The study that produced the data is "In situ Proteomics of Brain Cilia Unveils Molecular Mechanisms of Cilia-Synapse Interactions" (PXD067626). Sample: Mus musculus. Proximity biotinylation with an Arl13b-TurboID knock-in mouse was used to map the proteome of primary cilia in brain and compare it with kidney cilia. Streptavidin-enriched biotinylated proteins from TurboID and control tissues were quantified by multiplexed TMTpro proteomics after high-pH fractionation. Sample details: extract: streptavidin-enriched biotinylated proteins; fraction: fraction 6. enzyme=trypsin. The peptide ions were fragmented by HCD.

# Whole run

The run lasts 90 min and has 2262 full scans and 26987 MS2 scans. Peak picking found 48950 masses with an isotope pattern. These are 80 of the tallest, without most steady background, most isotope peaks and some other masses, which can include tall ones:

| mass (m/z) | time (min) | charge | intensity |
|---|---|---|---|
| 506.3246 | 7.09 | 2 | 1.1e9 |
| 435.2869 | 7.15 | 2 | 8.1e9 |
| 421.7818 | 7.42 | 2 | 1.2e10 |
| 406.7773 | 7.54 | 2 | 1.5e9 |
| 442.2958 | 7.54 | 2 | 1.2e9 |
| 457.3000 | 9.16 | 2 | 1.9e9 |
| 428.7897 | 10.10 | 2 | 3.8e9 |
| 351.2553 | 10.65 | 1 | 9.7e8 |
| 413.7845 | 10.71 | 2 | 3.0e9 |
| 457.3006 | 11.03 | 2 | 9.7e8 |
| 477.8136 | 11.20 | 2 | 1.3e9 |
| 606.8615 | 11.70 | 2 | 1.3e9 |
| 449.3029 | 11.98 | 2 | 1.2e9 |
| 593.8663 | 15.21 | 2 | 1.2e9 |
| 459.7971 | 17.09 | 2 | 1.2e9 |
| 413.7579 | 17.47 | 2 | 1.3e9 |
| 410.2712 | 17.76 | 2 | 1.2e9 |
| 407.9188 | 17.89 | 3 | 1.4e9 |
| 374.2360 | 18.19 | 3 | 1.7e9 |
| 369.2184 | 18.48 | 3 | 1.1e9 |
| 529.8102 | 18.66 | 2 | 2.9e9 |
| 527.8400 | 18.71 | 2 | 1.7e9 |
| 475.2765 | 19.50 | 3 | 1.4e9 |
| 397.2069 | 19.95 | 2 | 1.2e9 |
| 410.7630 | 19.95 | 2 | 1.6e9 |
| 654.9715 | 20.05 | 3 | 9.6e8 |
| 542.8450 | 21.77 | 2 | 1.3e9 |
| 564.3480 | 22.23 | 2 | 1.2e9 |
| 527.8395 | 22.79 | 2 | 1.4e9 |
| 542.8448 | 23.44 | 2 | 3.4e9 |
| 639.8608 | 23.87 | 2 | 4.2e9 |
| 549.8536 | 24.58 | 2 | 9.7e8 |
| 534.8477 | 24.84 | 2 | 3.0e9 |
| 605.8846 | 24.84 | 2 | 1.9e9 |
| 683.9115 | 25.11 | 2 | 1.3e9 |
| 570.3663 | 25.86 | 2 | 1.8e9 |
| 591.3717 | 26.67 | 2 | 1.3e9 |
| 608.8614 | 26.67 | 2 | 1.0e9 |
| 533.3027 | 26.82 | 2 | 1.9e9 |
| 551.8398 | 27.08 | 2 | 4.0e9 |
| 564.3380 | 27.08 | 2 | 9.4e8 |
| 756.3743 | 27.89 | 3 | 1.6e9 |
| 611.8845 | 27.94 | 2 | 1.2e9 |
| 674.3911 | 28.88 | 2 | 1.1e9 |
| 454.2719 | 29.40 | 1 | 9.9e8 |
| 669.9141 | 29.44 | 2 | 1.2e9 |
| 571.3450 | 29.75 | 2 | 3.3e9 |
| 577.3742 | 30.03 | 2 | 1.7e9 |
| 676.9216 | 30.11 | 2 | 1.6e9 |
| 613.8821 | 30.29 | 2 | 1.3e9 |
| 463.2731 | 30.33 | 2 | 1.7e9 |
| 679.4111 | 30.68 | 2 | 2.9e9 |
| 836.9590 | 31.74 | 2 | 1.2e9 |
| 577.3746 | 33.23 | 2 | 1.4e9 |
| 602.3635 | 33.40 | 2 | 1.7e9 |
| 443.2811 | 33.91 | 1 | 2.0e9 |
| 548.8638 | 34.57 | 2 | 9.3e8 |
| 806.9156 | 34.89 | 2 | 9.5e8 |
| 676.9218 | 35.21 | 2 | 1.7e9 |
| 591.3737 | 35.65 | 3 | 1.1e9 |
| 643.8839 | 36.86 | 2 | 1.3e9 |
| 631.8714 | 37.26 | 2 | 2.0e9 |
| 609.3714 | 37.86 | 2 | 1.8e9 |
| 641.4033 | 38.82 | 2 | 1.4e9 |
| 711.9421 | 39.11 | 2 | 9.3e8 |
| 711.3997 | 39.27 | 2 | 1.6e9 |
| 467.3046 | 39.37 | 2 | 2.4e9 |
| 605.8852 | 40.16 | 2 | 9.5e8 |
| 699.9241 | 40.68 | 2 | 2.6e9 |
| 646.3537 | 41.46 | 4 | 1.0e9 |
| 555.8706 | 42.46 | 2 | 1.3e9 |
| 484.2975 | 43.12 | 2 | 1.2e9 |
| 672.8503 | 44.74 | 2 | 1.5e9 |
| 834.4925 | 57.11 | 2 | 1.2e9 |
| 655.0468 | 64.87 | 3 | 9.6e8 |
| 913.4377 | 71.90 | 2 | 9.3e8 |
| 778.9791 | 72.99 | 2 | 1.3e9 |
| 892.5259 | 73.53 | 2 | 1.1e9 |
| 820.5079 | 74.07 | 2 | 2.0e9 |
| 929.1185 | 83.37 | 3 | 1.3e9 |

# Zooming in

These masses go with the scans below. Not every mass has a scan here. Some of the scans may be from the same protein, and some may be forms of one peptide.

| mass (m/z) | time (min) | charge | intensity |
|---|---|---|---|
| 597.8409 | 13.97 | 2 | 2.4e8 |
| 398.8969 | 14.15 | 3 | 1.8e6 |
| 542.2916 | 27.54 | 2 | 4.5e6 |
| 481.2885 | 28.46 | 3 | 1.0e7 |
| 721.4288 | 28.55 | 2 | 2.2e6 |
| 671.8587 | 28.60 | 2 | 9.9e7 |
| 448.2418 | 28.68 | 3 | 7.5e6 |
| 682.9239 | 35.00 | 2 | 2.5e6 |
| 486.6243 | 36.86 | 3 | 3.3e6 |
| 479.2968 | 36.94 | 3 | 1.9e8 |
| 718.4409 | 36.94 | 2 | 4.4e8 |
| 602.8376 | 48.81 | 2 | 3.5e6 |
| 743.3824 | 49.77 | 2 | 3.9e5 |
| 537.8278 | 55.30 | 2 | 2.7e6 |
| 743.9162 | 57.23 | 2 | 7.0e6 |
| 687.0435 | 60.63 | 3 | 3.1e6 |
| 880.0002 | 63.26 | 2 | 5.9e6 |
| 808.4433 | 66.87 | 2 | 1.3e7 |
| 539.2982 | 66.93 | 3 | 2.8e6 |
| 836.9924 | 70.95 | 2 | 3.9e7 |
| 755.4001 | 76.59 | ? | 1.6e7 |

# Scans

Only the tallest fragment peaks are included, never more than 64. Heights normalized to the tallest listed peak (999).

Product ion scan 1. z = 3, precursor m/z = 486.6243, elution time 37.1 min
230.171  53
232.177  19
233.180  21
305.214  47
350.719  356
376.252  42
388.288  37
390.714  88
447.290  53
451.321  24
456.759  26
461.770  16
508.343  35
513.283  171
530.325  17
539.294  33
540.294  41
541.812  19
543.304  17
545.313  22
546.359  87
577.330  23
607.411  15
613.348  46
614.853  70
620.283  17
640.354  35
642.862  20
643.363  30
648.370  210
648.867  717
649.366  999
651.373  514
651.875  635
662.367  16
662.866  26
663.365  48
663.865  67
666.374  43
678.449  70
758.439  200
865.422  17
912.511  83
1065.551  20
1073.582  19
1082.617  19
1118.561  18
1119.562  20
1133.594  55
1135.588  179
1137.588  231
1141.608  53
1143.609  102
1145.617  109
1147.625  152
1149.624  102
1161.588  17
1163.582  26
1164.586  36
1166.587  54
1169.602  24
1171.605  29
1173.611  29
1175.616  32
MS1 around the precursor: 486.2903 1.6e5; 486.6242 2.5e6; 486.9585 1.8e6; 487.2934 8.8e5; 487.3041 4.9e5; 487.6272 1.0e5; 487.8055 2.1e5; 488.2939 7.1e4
First choice: [TMTpro]-AAVPDAVGK[TMTpro] plus a sodium ion in place of a proton (+21.982 Da), site not determined
Confidence in the match: possible, 40%
From: Sodium/potassium-transporting ATPase subunit alpha-3 (Atp1a3, Q6PIC6) (or a close relative), if the peptide is right
Interpreted peaks: {"451.321": "y1", "508.343": "y2", "607.411": "y3", "678.449": "y4", "912.511": "y6", "456.759": "y6++", "1082.617": "y8", "541.812": "y8++", "376.252": "b1", "447.290": "b2", "546.359": "b3", "305.214": "cleaved tag"}

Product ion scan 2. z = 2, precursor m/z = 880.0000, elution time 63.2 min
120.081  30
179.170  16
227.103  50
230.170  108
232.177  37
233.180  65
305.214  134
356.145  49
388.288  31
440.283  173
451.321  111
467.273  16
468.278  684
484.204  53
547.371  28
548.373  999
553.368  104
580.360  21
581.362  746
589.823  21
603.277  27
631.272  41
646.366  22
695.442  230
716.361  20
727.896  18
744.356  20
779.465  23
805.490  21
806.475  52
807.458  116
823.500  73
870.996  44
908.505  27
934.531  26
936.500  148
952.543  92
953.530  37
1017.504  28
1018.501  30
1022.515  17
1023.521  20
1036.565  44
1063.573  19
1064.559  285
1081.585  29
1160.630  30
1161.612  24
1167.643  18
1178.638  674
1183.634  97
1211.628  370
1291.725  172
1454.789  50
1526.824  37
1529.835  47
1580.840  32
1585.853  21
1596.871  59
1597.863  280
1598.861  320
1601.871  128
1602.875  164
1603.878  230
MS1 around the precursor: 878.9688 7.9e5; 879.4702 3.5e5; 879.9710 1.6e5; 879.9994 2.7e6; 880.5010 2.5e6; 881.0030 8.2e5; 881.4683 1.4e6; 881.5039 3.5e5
First choice: [TMTpro]-YLPEEQFPK[TMTpro]
Confidence in the match: confident, 99%
From: Sodium/potassium-transporting ATPase subunit alpha-3 (Atp1a3, Q6PIC6)
Interpreted peaks: {"451.321": "y1", "548.373": "y2", "695.442": "y3", "823.500": "y4", "952.543": "y5", "1081.585": "y6", "1178.638": "y7", "589.823": "y7++", "1291.725": "y8", "646.366": "y8++", "468.278": "b1", "581.362": "b2", "807.458": "b4", "936.500": "b5", "1064.559": "b6", "1211.628": "b7", "805.490": "y4-H2O", "806.475": "y4-NH3", "934.531": "y5-H2O", "1063.573": "y6-H2O", "1160.630": "y7-H2O", "1161.612": "y7-NH3", "440.283": "a1", "553.368": "a2", "779.465": "a4", "908.505": "a5", "1036.565": "a6", "1183.634": "a7", "870.996": "precursor-H2O++", "227.103": "internal PE", "356.145": "internal PEE", "484.204": "internal PEEQ", "631.272": "internal PEEQF", "120.081": "F immonium", "305.214": "cleaved tag"}

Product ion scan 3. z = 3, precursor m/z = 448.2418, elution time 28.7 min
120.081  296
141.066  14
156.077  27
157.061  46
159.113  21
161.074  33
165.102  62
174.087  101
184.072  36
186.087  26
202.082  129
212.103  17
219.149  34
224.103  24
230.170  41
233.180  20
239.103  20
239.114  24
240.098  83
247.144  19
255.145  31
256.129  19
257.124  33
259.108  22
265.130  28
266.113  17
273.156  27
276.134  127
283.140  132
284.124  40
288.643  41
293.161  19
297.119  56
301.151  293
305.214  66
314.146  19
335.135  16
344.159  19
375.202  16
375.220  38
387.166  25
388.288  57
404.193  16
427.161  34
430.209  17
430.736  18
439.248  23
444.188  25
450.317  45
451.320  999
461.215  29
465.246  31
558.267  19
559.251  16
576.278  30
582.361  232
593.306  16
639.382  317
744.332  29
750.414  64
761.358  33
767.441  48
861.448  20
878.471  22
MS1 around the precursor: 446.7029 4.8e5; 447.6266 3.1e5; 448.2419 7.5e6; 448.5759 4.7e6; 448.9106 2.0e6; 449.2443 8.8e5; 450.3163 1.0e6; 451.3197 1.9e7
First choice: NSVFQQGMK[TMTpro]
Confidence in the match: confident, 99%
From: Sodium/potassium-transporting ATPase subunit alpha-3 (Atp1a3, Q6PIC6) (or a close relative)
Interpreted peaks: {"451.320": "y1", "582.361": "y2", "639.382": "y3", "767.441": "y4", "202.082": "b2", "301.151": "b3", "576.278": "b5", "761.358": "b7", "750.414": "y4-NH3", "878.471": "y5-NH3", "184.072": "b2-H2O", "283.140": "b3-H2O", "284.124": "b3-NH3", "430.209": "b4-H2O", "558.267": "b5-H2O", "559.251": "b5-NH3", "744.332": "b7-NH3", "174.087": "a2", "273.156": "a3", "186.087": "internal QG", "219.149": "internal VF-CO", "247.144": "internal VF", "257.124": "internal QQ", "276.134": "internal FQ", "314.146": "internal QQG", "375.202": "internal VFQ", "404.193": "internal FQQ", "461.215": "internal FQQG", "120.081": "F immonium", "305.214": "cleaved tag"}

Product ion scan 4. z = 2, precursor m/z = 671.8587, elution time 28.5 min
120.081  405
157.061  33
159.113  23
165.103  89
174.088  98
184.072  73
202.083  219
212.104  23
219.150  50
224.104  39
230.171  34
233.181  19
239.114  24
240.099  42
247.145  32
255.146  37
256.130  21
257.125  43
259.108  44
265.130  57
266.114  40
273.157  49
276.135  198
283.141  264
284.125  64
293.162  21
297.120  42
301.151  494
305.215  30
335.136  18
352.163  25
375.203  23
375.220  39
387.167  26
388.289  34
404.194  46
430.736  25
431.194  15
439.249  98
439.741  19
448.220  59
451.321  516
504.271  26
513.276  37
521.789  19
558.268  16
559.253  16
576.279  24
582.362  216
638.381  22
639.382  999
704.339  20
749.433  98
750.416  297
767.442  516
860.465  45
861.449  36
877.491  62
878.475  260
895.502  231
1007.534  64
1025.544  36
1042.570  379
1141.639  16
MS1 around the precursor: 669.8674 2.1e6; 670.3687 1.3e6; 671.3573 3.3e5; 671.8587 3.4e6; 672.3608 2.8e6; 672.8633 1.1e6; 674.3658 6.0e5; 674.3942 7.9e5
Same neutral mass as scan 3, in a different charge state and at about the same time. Shared peaks include scan 3's b2, b3, b5, y1, y2, y3 and y4.
First choice: NSVFQQGMK[TMTpro]
Confidence in the match: confident, 99%
From: Sodium/potassium-transporting ATPase subunit alpha-3 (Atp1a3, Q6PIC6) (or a close relative)
Interpreted peaks: {"451.321": "y1", "582.362": "y2", "639.382": "y3", "767.442": "y4", "895.502": "y5", "1042.570": "y6", "521.789": "y6++", "1141.639": "y7", "202.083": "b2", "301.151": "b3", "448.220": "b4", "576.279": "b5", "704.339": "b6", "749.433": "y4-H2O", "750.416": "y4-NH3", "878.475": "y5-NH3", "439.741": "y5-NH3++", "1025.544": "y6-NH3", "513.276": "y6-NH3++", "184.072": "b2-H2O", "283.141": "b3-H2O", "284.125": "b3-NH3", "431.194": "b4-NH3", "558.268": "b5-H2O", "559.253": "b5-NH3", "174.088": "a2", "273.157": "a3", "219.150": "internal VF-CO", "247.145": "internal VF", "257.125": "internal QQ", "276.135": "internal FQ", "375.203": "internal VFQ", "404.194": "internal FQQ", "120.081": "F immonium", "305.215": "cleaved tag"}

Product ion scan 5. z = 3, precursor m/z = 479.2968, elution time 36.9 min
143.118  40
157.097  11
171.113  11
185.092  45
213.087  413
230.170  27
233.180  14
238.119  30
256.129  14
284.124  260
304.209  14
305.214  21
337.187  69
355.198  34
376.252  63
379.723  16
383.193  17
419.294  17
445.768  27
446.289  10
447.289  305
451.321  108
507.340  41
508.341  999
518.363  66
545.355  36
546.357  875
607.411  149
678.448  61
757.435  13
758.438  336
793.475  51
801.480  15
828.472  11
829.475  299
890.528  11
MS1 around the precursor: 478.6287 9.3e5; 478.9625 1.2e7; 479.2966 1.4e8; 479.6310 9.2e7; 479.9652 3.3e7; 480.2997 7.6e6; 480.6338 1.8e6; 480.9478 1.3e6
First choice: [TMTpro]-AAVPDAVGK[TMTpro]
Confidence in the match: confident, 99%
From: Sodium/potassium-transporting ATPase subunit alpha-3 (Atp1a3, Q6PIC6) (or a close relative)
Interpreted peaks: {"451.321": "y1", "508.341": "y2", "607.411": "y3", "304.209": "y3++", "678.448": "y4", "793.475": "y5", "890.528": "y6", "445.768": "y6++", "376.252": "b1", "447.289": "b2", "546.357": "b3", "758.438": "b5", "829.475": "b6", "419.294": "a2", "518.363": "a3", "801.480": "a6", "143.118": "internal AV-CO", "157.097": "internal VG", "171.113": "internal AV", "185.092": "internal PD-CO", "213.087": "internal PD", "284.124": "internal PDA", "383.193": "internal AVPD", "305.214": "cleaved tag"}

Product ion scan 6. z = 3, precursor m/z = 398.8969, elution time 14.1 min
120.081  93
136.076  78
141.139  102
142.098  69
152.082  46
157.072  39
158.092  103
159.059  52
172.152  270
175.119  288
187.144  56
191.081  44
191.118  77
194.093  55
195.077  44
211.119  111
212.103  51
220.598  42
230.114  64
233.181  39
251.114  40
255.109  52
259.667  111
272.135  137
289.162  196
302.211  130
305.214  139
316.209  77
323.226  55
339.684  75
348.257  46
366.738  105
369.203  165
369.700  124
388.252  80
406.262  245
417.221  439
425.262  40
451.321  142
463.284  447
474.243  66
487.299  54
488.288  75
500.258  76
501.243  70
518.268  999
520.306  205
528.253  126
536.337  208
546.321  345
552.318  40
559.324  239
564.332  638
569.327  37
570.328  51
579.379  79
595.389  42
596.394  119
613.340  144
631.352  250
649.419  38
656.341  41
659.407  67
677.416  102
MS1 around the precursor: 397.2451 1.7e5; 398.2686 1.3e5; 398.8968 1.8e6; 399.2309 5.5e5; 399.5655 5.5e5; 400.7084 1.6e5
First choice: [TMTpro]-TGTLTQNR
Confidence in the match: confident, 99%
From: Sodium/potassium-transporting ATPase subunit alpha-3 (Atp1a3, Q6PIC6) (or a close relative)
Interpreted peaks: {"175.119": "y1", "289.162": "y2", "417.221": "y3", "518.268": "y4", "631.352": "y5", "406.262": "b1", "463.284": "b2", "564.332": "b3", "677.416": "b4", "158.092": "y1-NH3", "272.135": "y2-NH3", "500.258": "y4-H2O", "501.243": "y4-NH3", "613.340": "y5-H2O", "546.321": "b3-H2O", "659.407": "b4-H2O", "536.337": "a3", "649.419": "a4", "212.103": "internal TQ-H2O", "230.114": "internal TQ", "305.214": "cleaved tag"}

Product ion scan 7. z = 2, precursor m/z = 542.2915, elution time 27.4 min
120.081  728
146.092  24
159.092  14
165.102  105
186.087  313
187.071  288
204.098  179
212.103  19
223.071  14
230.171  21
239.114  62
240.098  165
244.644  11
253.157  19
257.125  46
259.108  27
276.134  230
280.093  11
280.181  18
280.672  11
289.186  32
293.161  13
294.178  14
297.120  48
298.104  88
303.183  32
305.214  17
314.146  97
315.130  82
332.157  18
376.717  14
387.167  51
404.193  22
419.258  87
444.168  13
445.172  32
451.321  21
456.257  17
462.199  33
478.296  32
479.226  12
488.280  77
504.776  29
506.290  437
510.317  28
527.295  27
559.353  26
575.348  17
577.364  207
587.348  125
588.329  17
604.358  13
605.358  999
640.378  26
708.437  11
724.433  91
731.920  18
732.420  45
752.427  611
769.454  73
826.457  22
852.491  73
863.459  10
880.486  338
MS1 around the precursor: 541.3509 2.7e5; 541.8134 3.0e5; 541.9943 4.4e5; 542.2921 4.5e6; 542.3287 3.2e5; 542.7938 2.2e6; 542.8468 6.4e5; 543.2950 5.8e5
First choice: [TMTpro]-NSVFQQG
Confidence in the match: confident, 98%
From: Sodium/potassium-transporting ATPase subunit alpha-3 (Atp1a3, Q6PIC6) (or a close relative)
Interpreted peaks: {"204.098": "y2", "332.157": "y3", "479.226": "y4", "419.258": "b1", "506.290": "b2", "605.358": "b3", "752.427": "b4", "880.486": "b5", "186.087": "y2-H2O", "187.071": "y2-NH3", "314.146": "y3-H2O", "315.130": "y3-NH3", "462.199": "y4-NH3", "488.280": "b2-H2O", "587.348": "b3-H2O", "588.329": "b3-NH3", "863.459": "b5-NH3", "478.296": "a2", "577.364": "a3", "724.433": "a4", "852.491": "a5", "257.125": "internal QQ", "276.134": "internal FQ", "404.193": "internal FQQ", "120.081": "F immonium", "305.214": "cleaved tag"}

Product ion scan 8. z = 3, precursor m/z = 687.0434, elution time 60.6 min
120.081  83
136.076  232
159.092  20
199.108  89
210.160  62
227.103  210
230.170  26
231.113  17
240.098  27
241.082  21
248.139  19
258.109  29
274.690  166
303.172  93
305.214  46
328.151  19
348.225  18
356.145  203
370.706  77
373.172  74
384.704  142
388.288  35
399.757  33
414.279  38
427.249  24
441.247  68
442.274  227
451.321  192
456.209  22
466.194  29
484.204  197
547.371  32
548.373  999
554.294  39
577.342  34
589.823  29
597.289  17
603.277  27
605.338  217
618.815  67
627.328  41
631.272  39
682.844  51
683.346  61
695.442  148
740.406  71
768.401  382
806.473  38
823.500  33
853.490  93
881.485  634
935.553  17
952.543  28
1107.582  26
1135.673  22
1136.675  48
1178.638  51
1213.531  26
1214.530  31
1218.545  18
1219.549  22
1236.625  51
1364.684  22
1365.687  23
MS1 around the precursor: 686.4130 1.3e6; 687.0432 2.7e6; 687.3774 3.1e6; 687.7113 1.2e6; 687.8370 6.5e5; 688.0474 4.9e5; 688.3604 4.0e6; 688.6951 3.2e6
Compared with scan 2, the neutral mass is about 300.12 Da heavier. The peaks in common include that scan's y1, y2, y3, y4, y5, y7 and y7++. Shifted by that mass: that scan's b1 to 768.401 (b3 here), b2 to 881.485 (b4 here), b4 to 1107.582 (b6 here), b5 to 1236.625 (b7 here), b6 to 1364.684 (b8 here).
First choice: [TMTpro]-HYYLPEEQFPK[TMTpro]
Confidence in the match: confident, 99%
From: Sodium/potassium-transporting ATPase subunit alpha-3 (Atp1a3, Q6PIC6)
Interpreted peaks: {"451.321": "y1", "548.373": "y2", "274.690": "y2++", "695.442": "y3", "348.225": "y3++", "823.500": "y4", "952.543": "y5", "1178.638": "y7", "589.823": "y7++", "442.274": "b1", "605.338": "b2", "303.172": "b2++", "768.401": "b3", "384.704": "b3++", "881.485": "b4", "441.247": "b4++", "1107.582": "b6", "554.294": "b6++", "1236.625": "b7", "618.815": "b7++", "1364.684": "b8", "682.844": "b8++", "806.473": "y4-NH3", "414.279": "a1", "577.342": "a2", "740.406": "a3", "853.490": "a4", "199.108": "internal PE-CO", "227.103": "internal PE", "240.098": "internal EQ-H2O", "258.109": "internal EQ", "356.145": "internal PEE", "484.204": "internal PEEQ", "631.272": "internal PEEQF", "120.081": "F immonium", "136.076": "Y immonium", "305.214": "cleaved tag", "683.346": "b8++ isotope", "1365.687": "b8 isotope"}

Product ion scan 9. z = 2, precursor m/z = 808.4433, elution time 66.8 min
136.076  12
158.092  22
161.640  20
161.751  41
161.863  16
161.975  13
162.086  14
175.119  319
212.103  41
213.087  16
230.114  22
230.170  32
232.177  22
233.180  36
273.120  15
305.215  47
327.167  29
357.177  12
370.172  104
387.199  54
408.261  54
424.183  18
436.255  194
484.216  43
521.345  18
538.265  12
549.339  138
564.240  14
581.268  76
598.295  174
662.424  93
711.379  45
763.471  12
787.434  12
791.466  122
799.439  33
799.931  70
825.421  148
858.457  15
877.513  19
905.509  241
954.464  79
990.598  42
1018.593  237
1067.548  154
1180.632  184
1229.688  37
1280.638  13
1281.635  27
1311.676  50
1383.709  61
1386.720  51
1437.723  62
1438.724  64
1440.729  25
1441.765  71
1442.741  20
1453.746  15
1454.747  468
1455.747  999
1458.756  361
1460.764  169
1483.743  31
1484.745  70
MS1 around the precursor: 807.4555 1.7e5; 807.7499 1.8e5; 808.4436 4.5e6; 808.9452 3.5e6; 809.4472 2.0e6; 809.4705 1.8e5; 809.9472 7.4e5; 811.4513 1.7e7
First choice: [TMTpro]-MILENIPNPDR
Confidence in the match: confident, 99%
From: N-alpha-acetyltransferase 35, NatC auxiliary subunit (Naa35, Q6PHQ8)
Interpreted peaks: {"175.119": "y1", "387.199": "y3", "598.295": "y5", "711.379": "y6", "825.421": "y7", "954.464": "y8", "1067.548": "y9", "1180.632": "y10", "436.255": "b1", "549.339": "b2", "662.424": "b3", "791.466": "b4", "905.509": "b5", "1018.593": "b6", "1229.688": "b8", "1441.765": "b10", "158.092": "y1-NH3", "273.120": "y2-NH3", "370.172": "y3-NH3", "484.216": "y4-NH3", "581.268": "y5-NH3", "408.261": "a1", "521.345": "a2", "763.471": "a4", "877.513": "a5", "990.598": "a6", "799.439": "precursor-H2O++", "799.931": "precursor-NH3++", "212.103": "internal PN", "213.087": "internal PD", "357.177": "internal LEN", "424.183": "internal PNPD", "305.215": "cleaved tag"}

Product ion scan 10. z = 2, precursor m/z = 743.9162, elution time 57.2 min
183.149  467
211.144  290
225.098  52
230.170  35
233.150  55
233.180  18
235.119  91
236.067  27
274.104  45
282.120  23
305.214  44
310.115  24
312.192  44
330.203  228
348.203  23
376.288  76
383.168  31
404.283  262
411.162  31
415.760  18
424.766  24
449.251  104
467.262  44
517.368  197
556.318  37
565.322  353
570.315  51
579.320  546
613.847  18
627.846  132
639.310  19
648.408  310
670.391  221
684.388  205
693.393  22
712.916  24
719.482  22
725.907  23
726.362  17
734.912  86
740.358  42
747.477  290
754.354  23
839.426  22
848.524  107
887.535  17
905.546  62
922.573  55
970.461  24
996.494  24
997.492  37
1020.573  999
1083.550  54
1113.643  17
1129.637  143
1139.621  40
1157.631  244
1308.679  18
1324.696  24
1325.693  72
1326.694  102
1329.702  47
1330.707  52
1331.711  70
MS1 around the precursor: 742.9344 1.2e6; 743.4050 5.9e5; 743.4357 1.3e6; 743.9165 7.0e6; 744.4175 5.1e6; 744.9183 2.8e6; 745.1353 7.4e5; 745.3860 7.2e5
First choice: [TMTpro]-VIMVTGDHPIT
Confidence in the match: confident, 99%
From: Sodium/potassium-transporting ATPase subunit alpha-3 (Atp1a3, Q6PIC6) (or a close relative)
Interpreted peaks: {"233.150": "y2", "330.203": "y3", "467.262": "y4", "639.310": "y6", "740.358": "y7", "839.426": "y8", "970.461": "y9", "1083.550": "y10", "404.283": "b1", "517.368": "b2", "648.408": "b3", "747.477": "b4", "848.524": "b5", "905.546": "b6", "1020.573": "b7", "1157.631": "b8", "579.320": "b8++", "627.846": "b9++", "684.388": "b10++", "312.192": "y3-H2O", "449.251": "y4-H2O", "887.535": "b6-H2O", "1139.621": "b8-H2O", "570.315": "b8-H2O++", "376.288": "a1", "719.482": "a4", "1129.637": "a8", "734.912": "precursor-H2O++", "183.149": "internal PI-CO", "211.144": "internal PI", "235.119": "internal HP", "274.104": "internal TGD", "310.115": "internal GDH", "348.203": "internal HPI", "411.162": "internal TGDH", "305.214": "cleaved tag"}

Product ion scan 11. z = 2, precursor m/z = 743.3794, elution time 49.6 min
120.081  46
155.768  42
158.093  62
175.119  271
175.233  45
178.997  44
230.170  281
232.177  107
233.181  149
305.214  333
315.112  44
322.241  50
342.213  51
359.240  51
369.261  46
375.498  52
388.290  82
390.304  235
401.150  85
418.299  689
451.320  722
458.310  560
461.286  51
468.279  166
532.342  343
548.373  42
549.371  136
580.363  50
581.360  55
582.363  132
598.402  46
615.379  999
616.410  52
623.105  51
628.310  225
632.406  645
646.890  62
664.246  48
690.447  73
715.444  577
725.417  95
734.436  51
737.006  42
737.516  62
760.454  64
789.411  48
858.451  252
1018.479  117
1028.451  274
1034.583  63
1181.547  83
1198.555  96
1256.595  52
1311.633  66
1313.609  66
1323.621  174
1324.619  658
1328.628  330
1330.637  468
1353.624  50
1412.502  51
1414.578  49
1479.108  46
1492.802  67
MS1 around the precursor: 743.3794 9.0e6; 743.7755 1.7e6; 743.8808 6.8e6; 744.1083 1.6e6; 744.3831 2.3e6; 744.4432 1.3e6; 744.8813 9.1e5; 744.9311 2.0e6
First choice: [TMTpro]-YC[Carbamidomethyl]PGMDVALR
Confidence in the match: confident, 99%
From: Sodium/potassium-transporting ATPase subunit alpha-3 (Atp1a3, Q6PIC6)
Interpreted peaks: {"175.119": "y1", "359.240": "y3", "458.310": "y4", "858.451": "y8", "1018.479": "y9", "468.279": "b1", "628.310": "b2", "1028.451": "b6", "1198.555": "b8", "1311.633": "b9", "158.093": "y1-NH3", "342.213": "y3-NH3", "305.214": "cleaved tag"}

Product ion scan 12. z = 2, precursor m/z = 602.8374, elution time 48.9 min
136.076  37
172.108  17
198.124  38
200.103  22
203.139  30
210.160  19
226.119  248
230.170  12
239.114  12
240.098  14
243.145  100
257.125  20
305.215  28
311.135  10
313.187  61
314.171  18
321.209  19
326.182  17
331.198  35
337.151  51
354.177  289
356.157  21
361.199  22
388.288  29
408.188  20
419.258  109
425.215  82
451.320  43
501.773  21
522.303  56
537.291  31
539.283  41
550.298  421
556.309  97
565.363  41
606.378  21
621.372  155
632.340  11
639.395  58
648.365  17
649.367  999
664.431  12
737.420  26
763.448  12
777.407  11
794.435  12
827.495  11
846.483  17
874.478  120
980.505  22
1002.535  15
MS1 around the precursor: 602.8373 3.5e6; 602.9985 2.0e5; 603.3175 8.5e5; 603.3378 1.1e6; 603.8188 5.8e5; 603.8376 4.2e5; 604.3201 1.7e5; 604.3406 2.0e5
First choice: [TMTpro]-NMVPQQAL
Confidence in the match: confident, 98%
From: Sodium/potassium-transporting ATPase subunit alpha-3 (Atp1a3, Q6PIC6) (or a close relative)
Interpreted peaks: {"203.139": "y2", "331.198": "y3", "556.309": "y5", "419.258": "b1", "550.298": "b2", "649.367": "b3", "874.478": "b5", "1002.535": "b6", "313.187": "y3-H2O", "314.171": "y3-NH3", "539.283": "y5-NH3", "632.340": "b3-NH3", "522.303": "a2", "621.372": "a3", "846.483": "a5", "172.108": "internal QA-CO", "198.124": "internal PQ-CO", "200.103": "internal QA", "226.119": "internal PQ", "257.125": "internal QQ", "354.177": "internal PQQ", "425.215": "internal PQQA", "305.215": "cleaved tag"}

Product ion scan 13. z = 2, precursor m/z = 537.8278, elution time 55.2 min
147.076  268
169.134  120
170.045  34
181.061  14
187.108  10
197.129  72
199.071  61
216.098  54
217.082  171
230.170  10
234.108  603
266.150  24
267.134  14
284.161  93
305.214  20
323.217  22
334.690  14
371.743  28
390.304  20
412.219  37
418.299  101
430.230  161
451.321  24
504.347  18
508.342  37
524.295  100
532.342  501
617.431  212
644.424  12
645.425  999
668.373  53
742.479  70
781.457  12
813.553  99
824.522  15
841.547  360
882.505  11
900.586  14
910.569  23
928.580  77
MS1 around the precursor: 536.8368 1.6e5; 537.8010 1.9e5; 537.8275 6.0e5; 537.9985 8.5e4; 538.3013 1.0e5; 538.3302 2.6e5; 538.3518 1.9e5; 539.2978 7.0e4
First choice: [TMTpro]-LNIPVSQ
Confidence in the match: confident, 99%
From: Sodium/potassium-transporting ATPase subunit alpha-3 (Atp1a3, Q6PIC6) (or a close relative)
Interpreted peaks: {"147.076": "y1", "234.108": "y2", "430.230": "y4", "418.299": "b1", "532.342": "b2", "645.425": "b3", "742.479": "b4", "841.547": "b5", "928.580": "b6", "216.098": "y2-H2O", "217.082": "y2-NH3", "412.219": "y4-H2O", "824.522": "b5-NH3", "910.569": "b6-H2O", "390.304": "a1", "504.347": "a2", "617.431": "a3", "813.553": "a5", "900.586": "a6", "169.134": "internal PV-CO", "187.108": "internal VS", "197.129": "internal PV", "266.150": "internal PVS-H2O", "284.161": "internal PVS", "305.214": "cleaved tag"}

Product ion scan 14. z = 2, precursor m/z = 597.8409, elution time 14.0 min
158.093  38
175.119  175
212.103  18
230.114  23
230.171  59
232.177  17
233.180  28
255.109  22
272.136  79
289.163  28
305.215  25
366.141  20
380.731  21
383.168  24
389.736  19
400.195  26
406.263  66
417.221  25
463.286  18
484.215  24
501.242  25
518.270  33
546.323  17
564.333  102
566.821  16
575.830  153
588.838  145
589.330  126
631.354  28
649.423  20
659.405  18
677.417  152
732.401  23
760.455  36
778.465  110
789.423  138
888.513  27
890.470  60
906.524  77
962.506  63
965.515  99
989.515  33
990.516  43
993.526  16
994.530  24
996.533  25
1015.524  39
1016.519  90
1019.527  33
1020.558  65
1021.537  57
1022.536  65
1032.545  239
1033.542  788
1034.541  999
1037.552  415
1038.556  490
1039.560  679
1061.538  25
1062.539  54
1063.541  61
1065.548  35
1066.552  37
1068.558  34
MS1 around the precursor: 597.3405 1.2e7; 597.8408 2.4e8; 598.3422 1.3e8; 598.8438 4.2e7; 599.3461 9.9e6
Same neutral mass as scan 6, in a different charge state and at about the same time. The peaks in common include that scan's b2, b3, b4, y1, y2, y3, y4 and y5.
First choice: [TMTpro]-TGTLTQNR
Confidence in the match: confident, 99%
From: Sodium/potassium-transporting ATPase subunit alpha-3 (Atp1a3, Q6PIC6) (or a close relative)
Interpreted peaks: {"175.119": "y1", "289.163": "y2", "417.221": "y3", "518.270": "y4", "631.354": "y5", "732.401": "y6", "789.423": "y7", "406.263": "b1", "463.286": "b2", "564.333": "b3", "677.417": "b4", "778.465": "b5", "906.524": "b6", "158.093": "y1-NH3", "272.136": "y2-NH3", "400.195": "y3-NH3", "501.242": "y4-NH3", "546.323": "b3-H2O", "659.405": "b4-H2O", "760.455": "b5-H2O", "888.513": "b6-H2O", "649.423": "a4", "588.838": "precursor-H2O++", "589.330": "precursor-NH3++", "305.215": "cleaved tag"}

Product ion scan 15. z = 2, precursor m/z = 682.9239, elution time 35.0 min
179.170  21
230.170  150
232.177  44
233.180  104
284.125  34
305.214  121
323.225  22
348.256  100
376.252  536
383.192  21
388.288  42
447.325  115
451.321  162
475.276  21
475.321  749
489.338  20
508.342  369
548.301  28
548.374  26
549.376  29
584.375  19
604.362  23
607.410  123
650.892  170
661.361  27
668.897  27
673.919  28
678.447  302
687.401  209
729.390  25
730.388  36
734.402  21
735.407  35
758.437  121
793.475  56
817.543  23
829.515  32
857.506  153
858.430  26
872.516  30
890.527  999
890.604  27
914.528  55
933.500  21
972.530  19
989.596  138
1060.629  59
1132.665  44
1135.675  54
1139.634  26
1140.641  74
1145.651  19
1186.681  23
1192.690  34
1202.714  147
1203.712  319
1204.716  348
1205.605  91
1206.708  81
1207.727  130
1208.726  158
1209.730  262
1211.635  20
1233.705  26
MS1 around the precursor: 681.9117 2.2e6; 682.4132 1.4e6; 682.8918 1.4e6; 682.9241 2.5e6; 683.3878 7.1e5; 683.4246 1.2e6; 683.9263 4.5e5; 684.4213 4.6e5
Relative to scan 5, the neutral mass is about 71.04 Da lighter. The peaks in common include scan 5's b1, y1, y2, y3, y4, y5 and y6. Shifted by that mass: that scan's b3 to 475.321 (b2 here), b5 to 687.401 (b4 here), b6 to 758.437 (b5 here).
First choice: [TMTpro]-AVPDAVGK[TMTpro]
Confidence in the match: confident, 99%
From: Sodium/potassium-transporting ATPase subunit alpha-3 (Atp1a3, Q6PIC6) (or a close relative)
Interpreted peaks: {"451.321": "y1", "508.342": "y2", "607.410": "y3", "678.447": "y4", "793.475": "y5", "890.527": "y6", "989.596": "y7", "376.252": "b1", "475.321": "b2", "687.401": "b4", "758.437": "b5", "857.506": "b6", "914.528": "b7", "872.516": "y6-H2O", "348.256": "a1", "447.325": "a2", "829.515": "a6", "673.919": "precursor-H2O++", "284.125": "internal PDA", "383.192": "internal VPDA", "305.214": "cleaved tag"}

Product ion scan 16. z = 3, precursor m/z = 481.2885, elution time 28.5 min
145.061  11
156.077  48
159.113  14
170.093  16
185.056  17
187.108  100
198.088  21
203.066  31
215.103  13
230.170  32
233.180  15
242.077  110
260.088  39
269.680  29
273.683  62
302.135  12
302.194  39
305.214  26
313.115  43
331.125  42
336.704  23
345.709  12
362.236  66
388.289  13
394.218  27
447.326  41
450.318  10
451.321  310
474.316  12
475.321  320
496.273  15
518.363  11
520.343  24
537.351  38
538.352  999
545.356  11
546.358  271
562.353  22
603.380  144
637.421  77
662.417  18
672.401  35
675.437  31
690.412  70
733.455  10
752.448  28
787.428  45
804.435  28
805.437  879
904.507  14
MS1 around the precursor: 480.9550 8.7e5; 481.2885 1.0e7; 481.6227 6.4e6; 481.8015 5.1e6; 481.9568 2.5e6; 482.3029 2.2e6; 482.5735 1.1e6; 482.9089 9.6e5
First choice: [TMTpro]-GIAGSDVSK[TMTpro]
Confidence in the match: confident, 99%
From: Sodium/potassium-transporting ATPase subunit alpha-3 (Atp1a3, Q6PIC6)
Interpreted peaks: {"451.321": "y1", "538.352": "y2", "269.680": "y2++", "637.421": "y3", "752.448": "y4", "362.236": "b1", "475.321": "b2", "546.358": "b3", "603.380": "b4", "690.412": "b5", "805.437": "b6", "904.507": "b7", "520.343": "y2-H2O", "672.401": "b5-H2O", "787.428": "b6-H2O", "447.326": "a2", "518.363": "a3", "662.417": "a5", "145.061": "internal GS", "159.113": "internal VS-CO", "185.056": "internal SD-H2O", "187.108": "internal VS", "203.066": "internal SD", "215.103": "internal DV", "242.077": "internal GSD-H2O", "260.088": "internal GSD", "302.135": "internal SDV", "331.125": "internal AGSD", "305.214": "cleaved tag"}

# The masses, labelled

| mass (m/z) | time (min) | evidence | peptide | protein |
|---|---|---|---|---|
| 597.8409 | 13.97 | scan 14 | [TMTpro]-TGTLTQNR | Atp1a3 (or a close relative) |
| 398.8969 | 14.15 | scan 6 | [TMTpro]-TGTLTQNR | Atp1a3 (or a close relative) |
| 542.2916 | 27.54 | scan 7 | [TMTpro]-NSVFQQG | Atp1a3 (or a close relative) |
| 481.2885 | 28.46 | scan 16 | [TMTpro]-GIAGSDVSK[TMTpro] | Atp1a3 |
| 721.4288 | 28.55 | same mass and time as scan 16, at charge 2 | [TMTpro]-GIAGSDVSK[TMTpro] | Atp1a3 |
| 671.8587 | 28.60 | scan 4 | NSVFQQGMK[TMTpro] | Atp1a3 (or a close relative) |
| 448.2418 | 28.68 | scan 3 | NSVFQQGMK[TMTpro] | Atp1a3 (or a close relative) |
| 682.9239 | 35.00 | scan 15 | [TMTpro]-AVPDAVGK[TMTpro] | Atp1a3 (or a close relative) |
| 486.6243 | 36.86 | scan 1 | [TMTpro]-AAVPDAVGK[TMTpro], carrying a sodium ion in place of a proton (+21.982 Da) at an undetermined site (only a guess) | Atp1a3 (or a close relative), if the peptide is right |
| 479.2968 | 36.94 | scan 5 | [TMTpro]-AAVPDAVGK[TMTpro] | Atp1a3 (or a close relative) |
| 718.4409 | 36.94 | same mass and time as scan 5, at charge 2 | [TMTpro]-AAVPDAVGK[TMTpro] | Atp1a3 (or a close relative) |
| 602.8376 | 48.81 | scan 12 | [TMTpro]-NMVPQQAL | Atp1a3 (or a close relative) |
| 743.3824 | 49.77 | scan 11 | [TMTpro]-YC[Carbamidomethyl]PGMDVALR | Atp1a3 |
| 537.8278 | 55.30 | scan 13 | [TMTpro]-LNIPVSQ | Atp1a3 (or a close relative) |
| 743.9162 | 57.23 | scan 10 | [TMTpro]-VIMVTGDHPIT | Atp1a3 (or a close relative) |
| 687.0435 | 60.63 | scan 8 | [TMTpro]-HYYLPEEQFPK[TMTpro] | Atp1a3 |
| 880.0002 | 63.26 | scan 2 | [TMTpro]-YLPEEQFPK[TMTpro] | Atp1a3 |
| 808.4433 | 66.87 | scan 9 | [TMTpro]-MILENIPNPDR | Naa35 |
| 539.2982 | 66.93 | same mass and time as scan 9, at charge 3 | [TMTpro]-MILENIPNPDR | Naa35 |
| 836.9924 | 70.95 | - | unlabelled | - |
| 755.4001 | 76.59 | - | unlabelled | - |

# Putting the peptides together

- Scans 2, 3, 4, 5, 6, 7, 8, 10, 11, 12, 13, 14, 15 and 16: 12 peptides of Sodium/potassium-transporting ATPase subunit alpha-3 (Atp1a3, Q6PIC6). These scans cover residues 153-160, 368-375, 547-557, 587-595, 603-613, 638-644, 725-733, 932-940 and 960-969 of its 1013 residues. 8 of the peptides could also come from a close relative. Scan 1 may belong here too.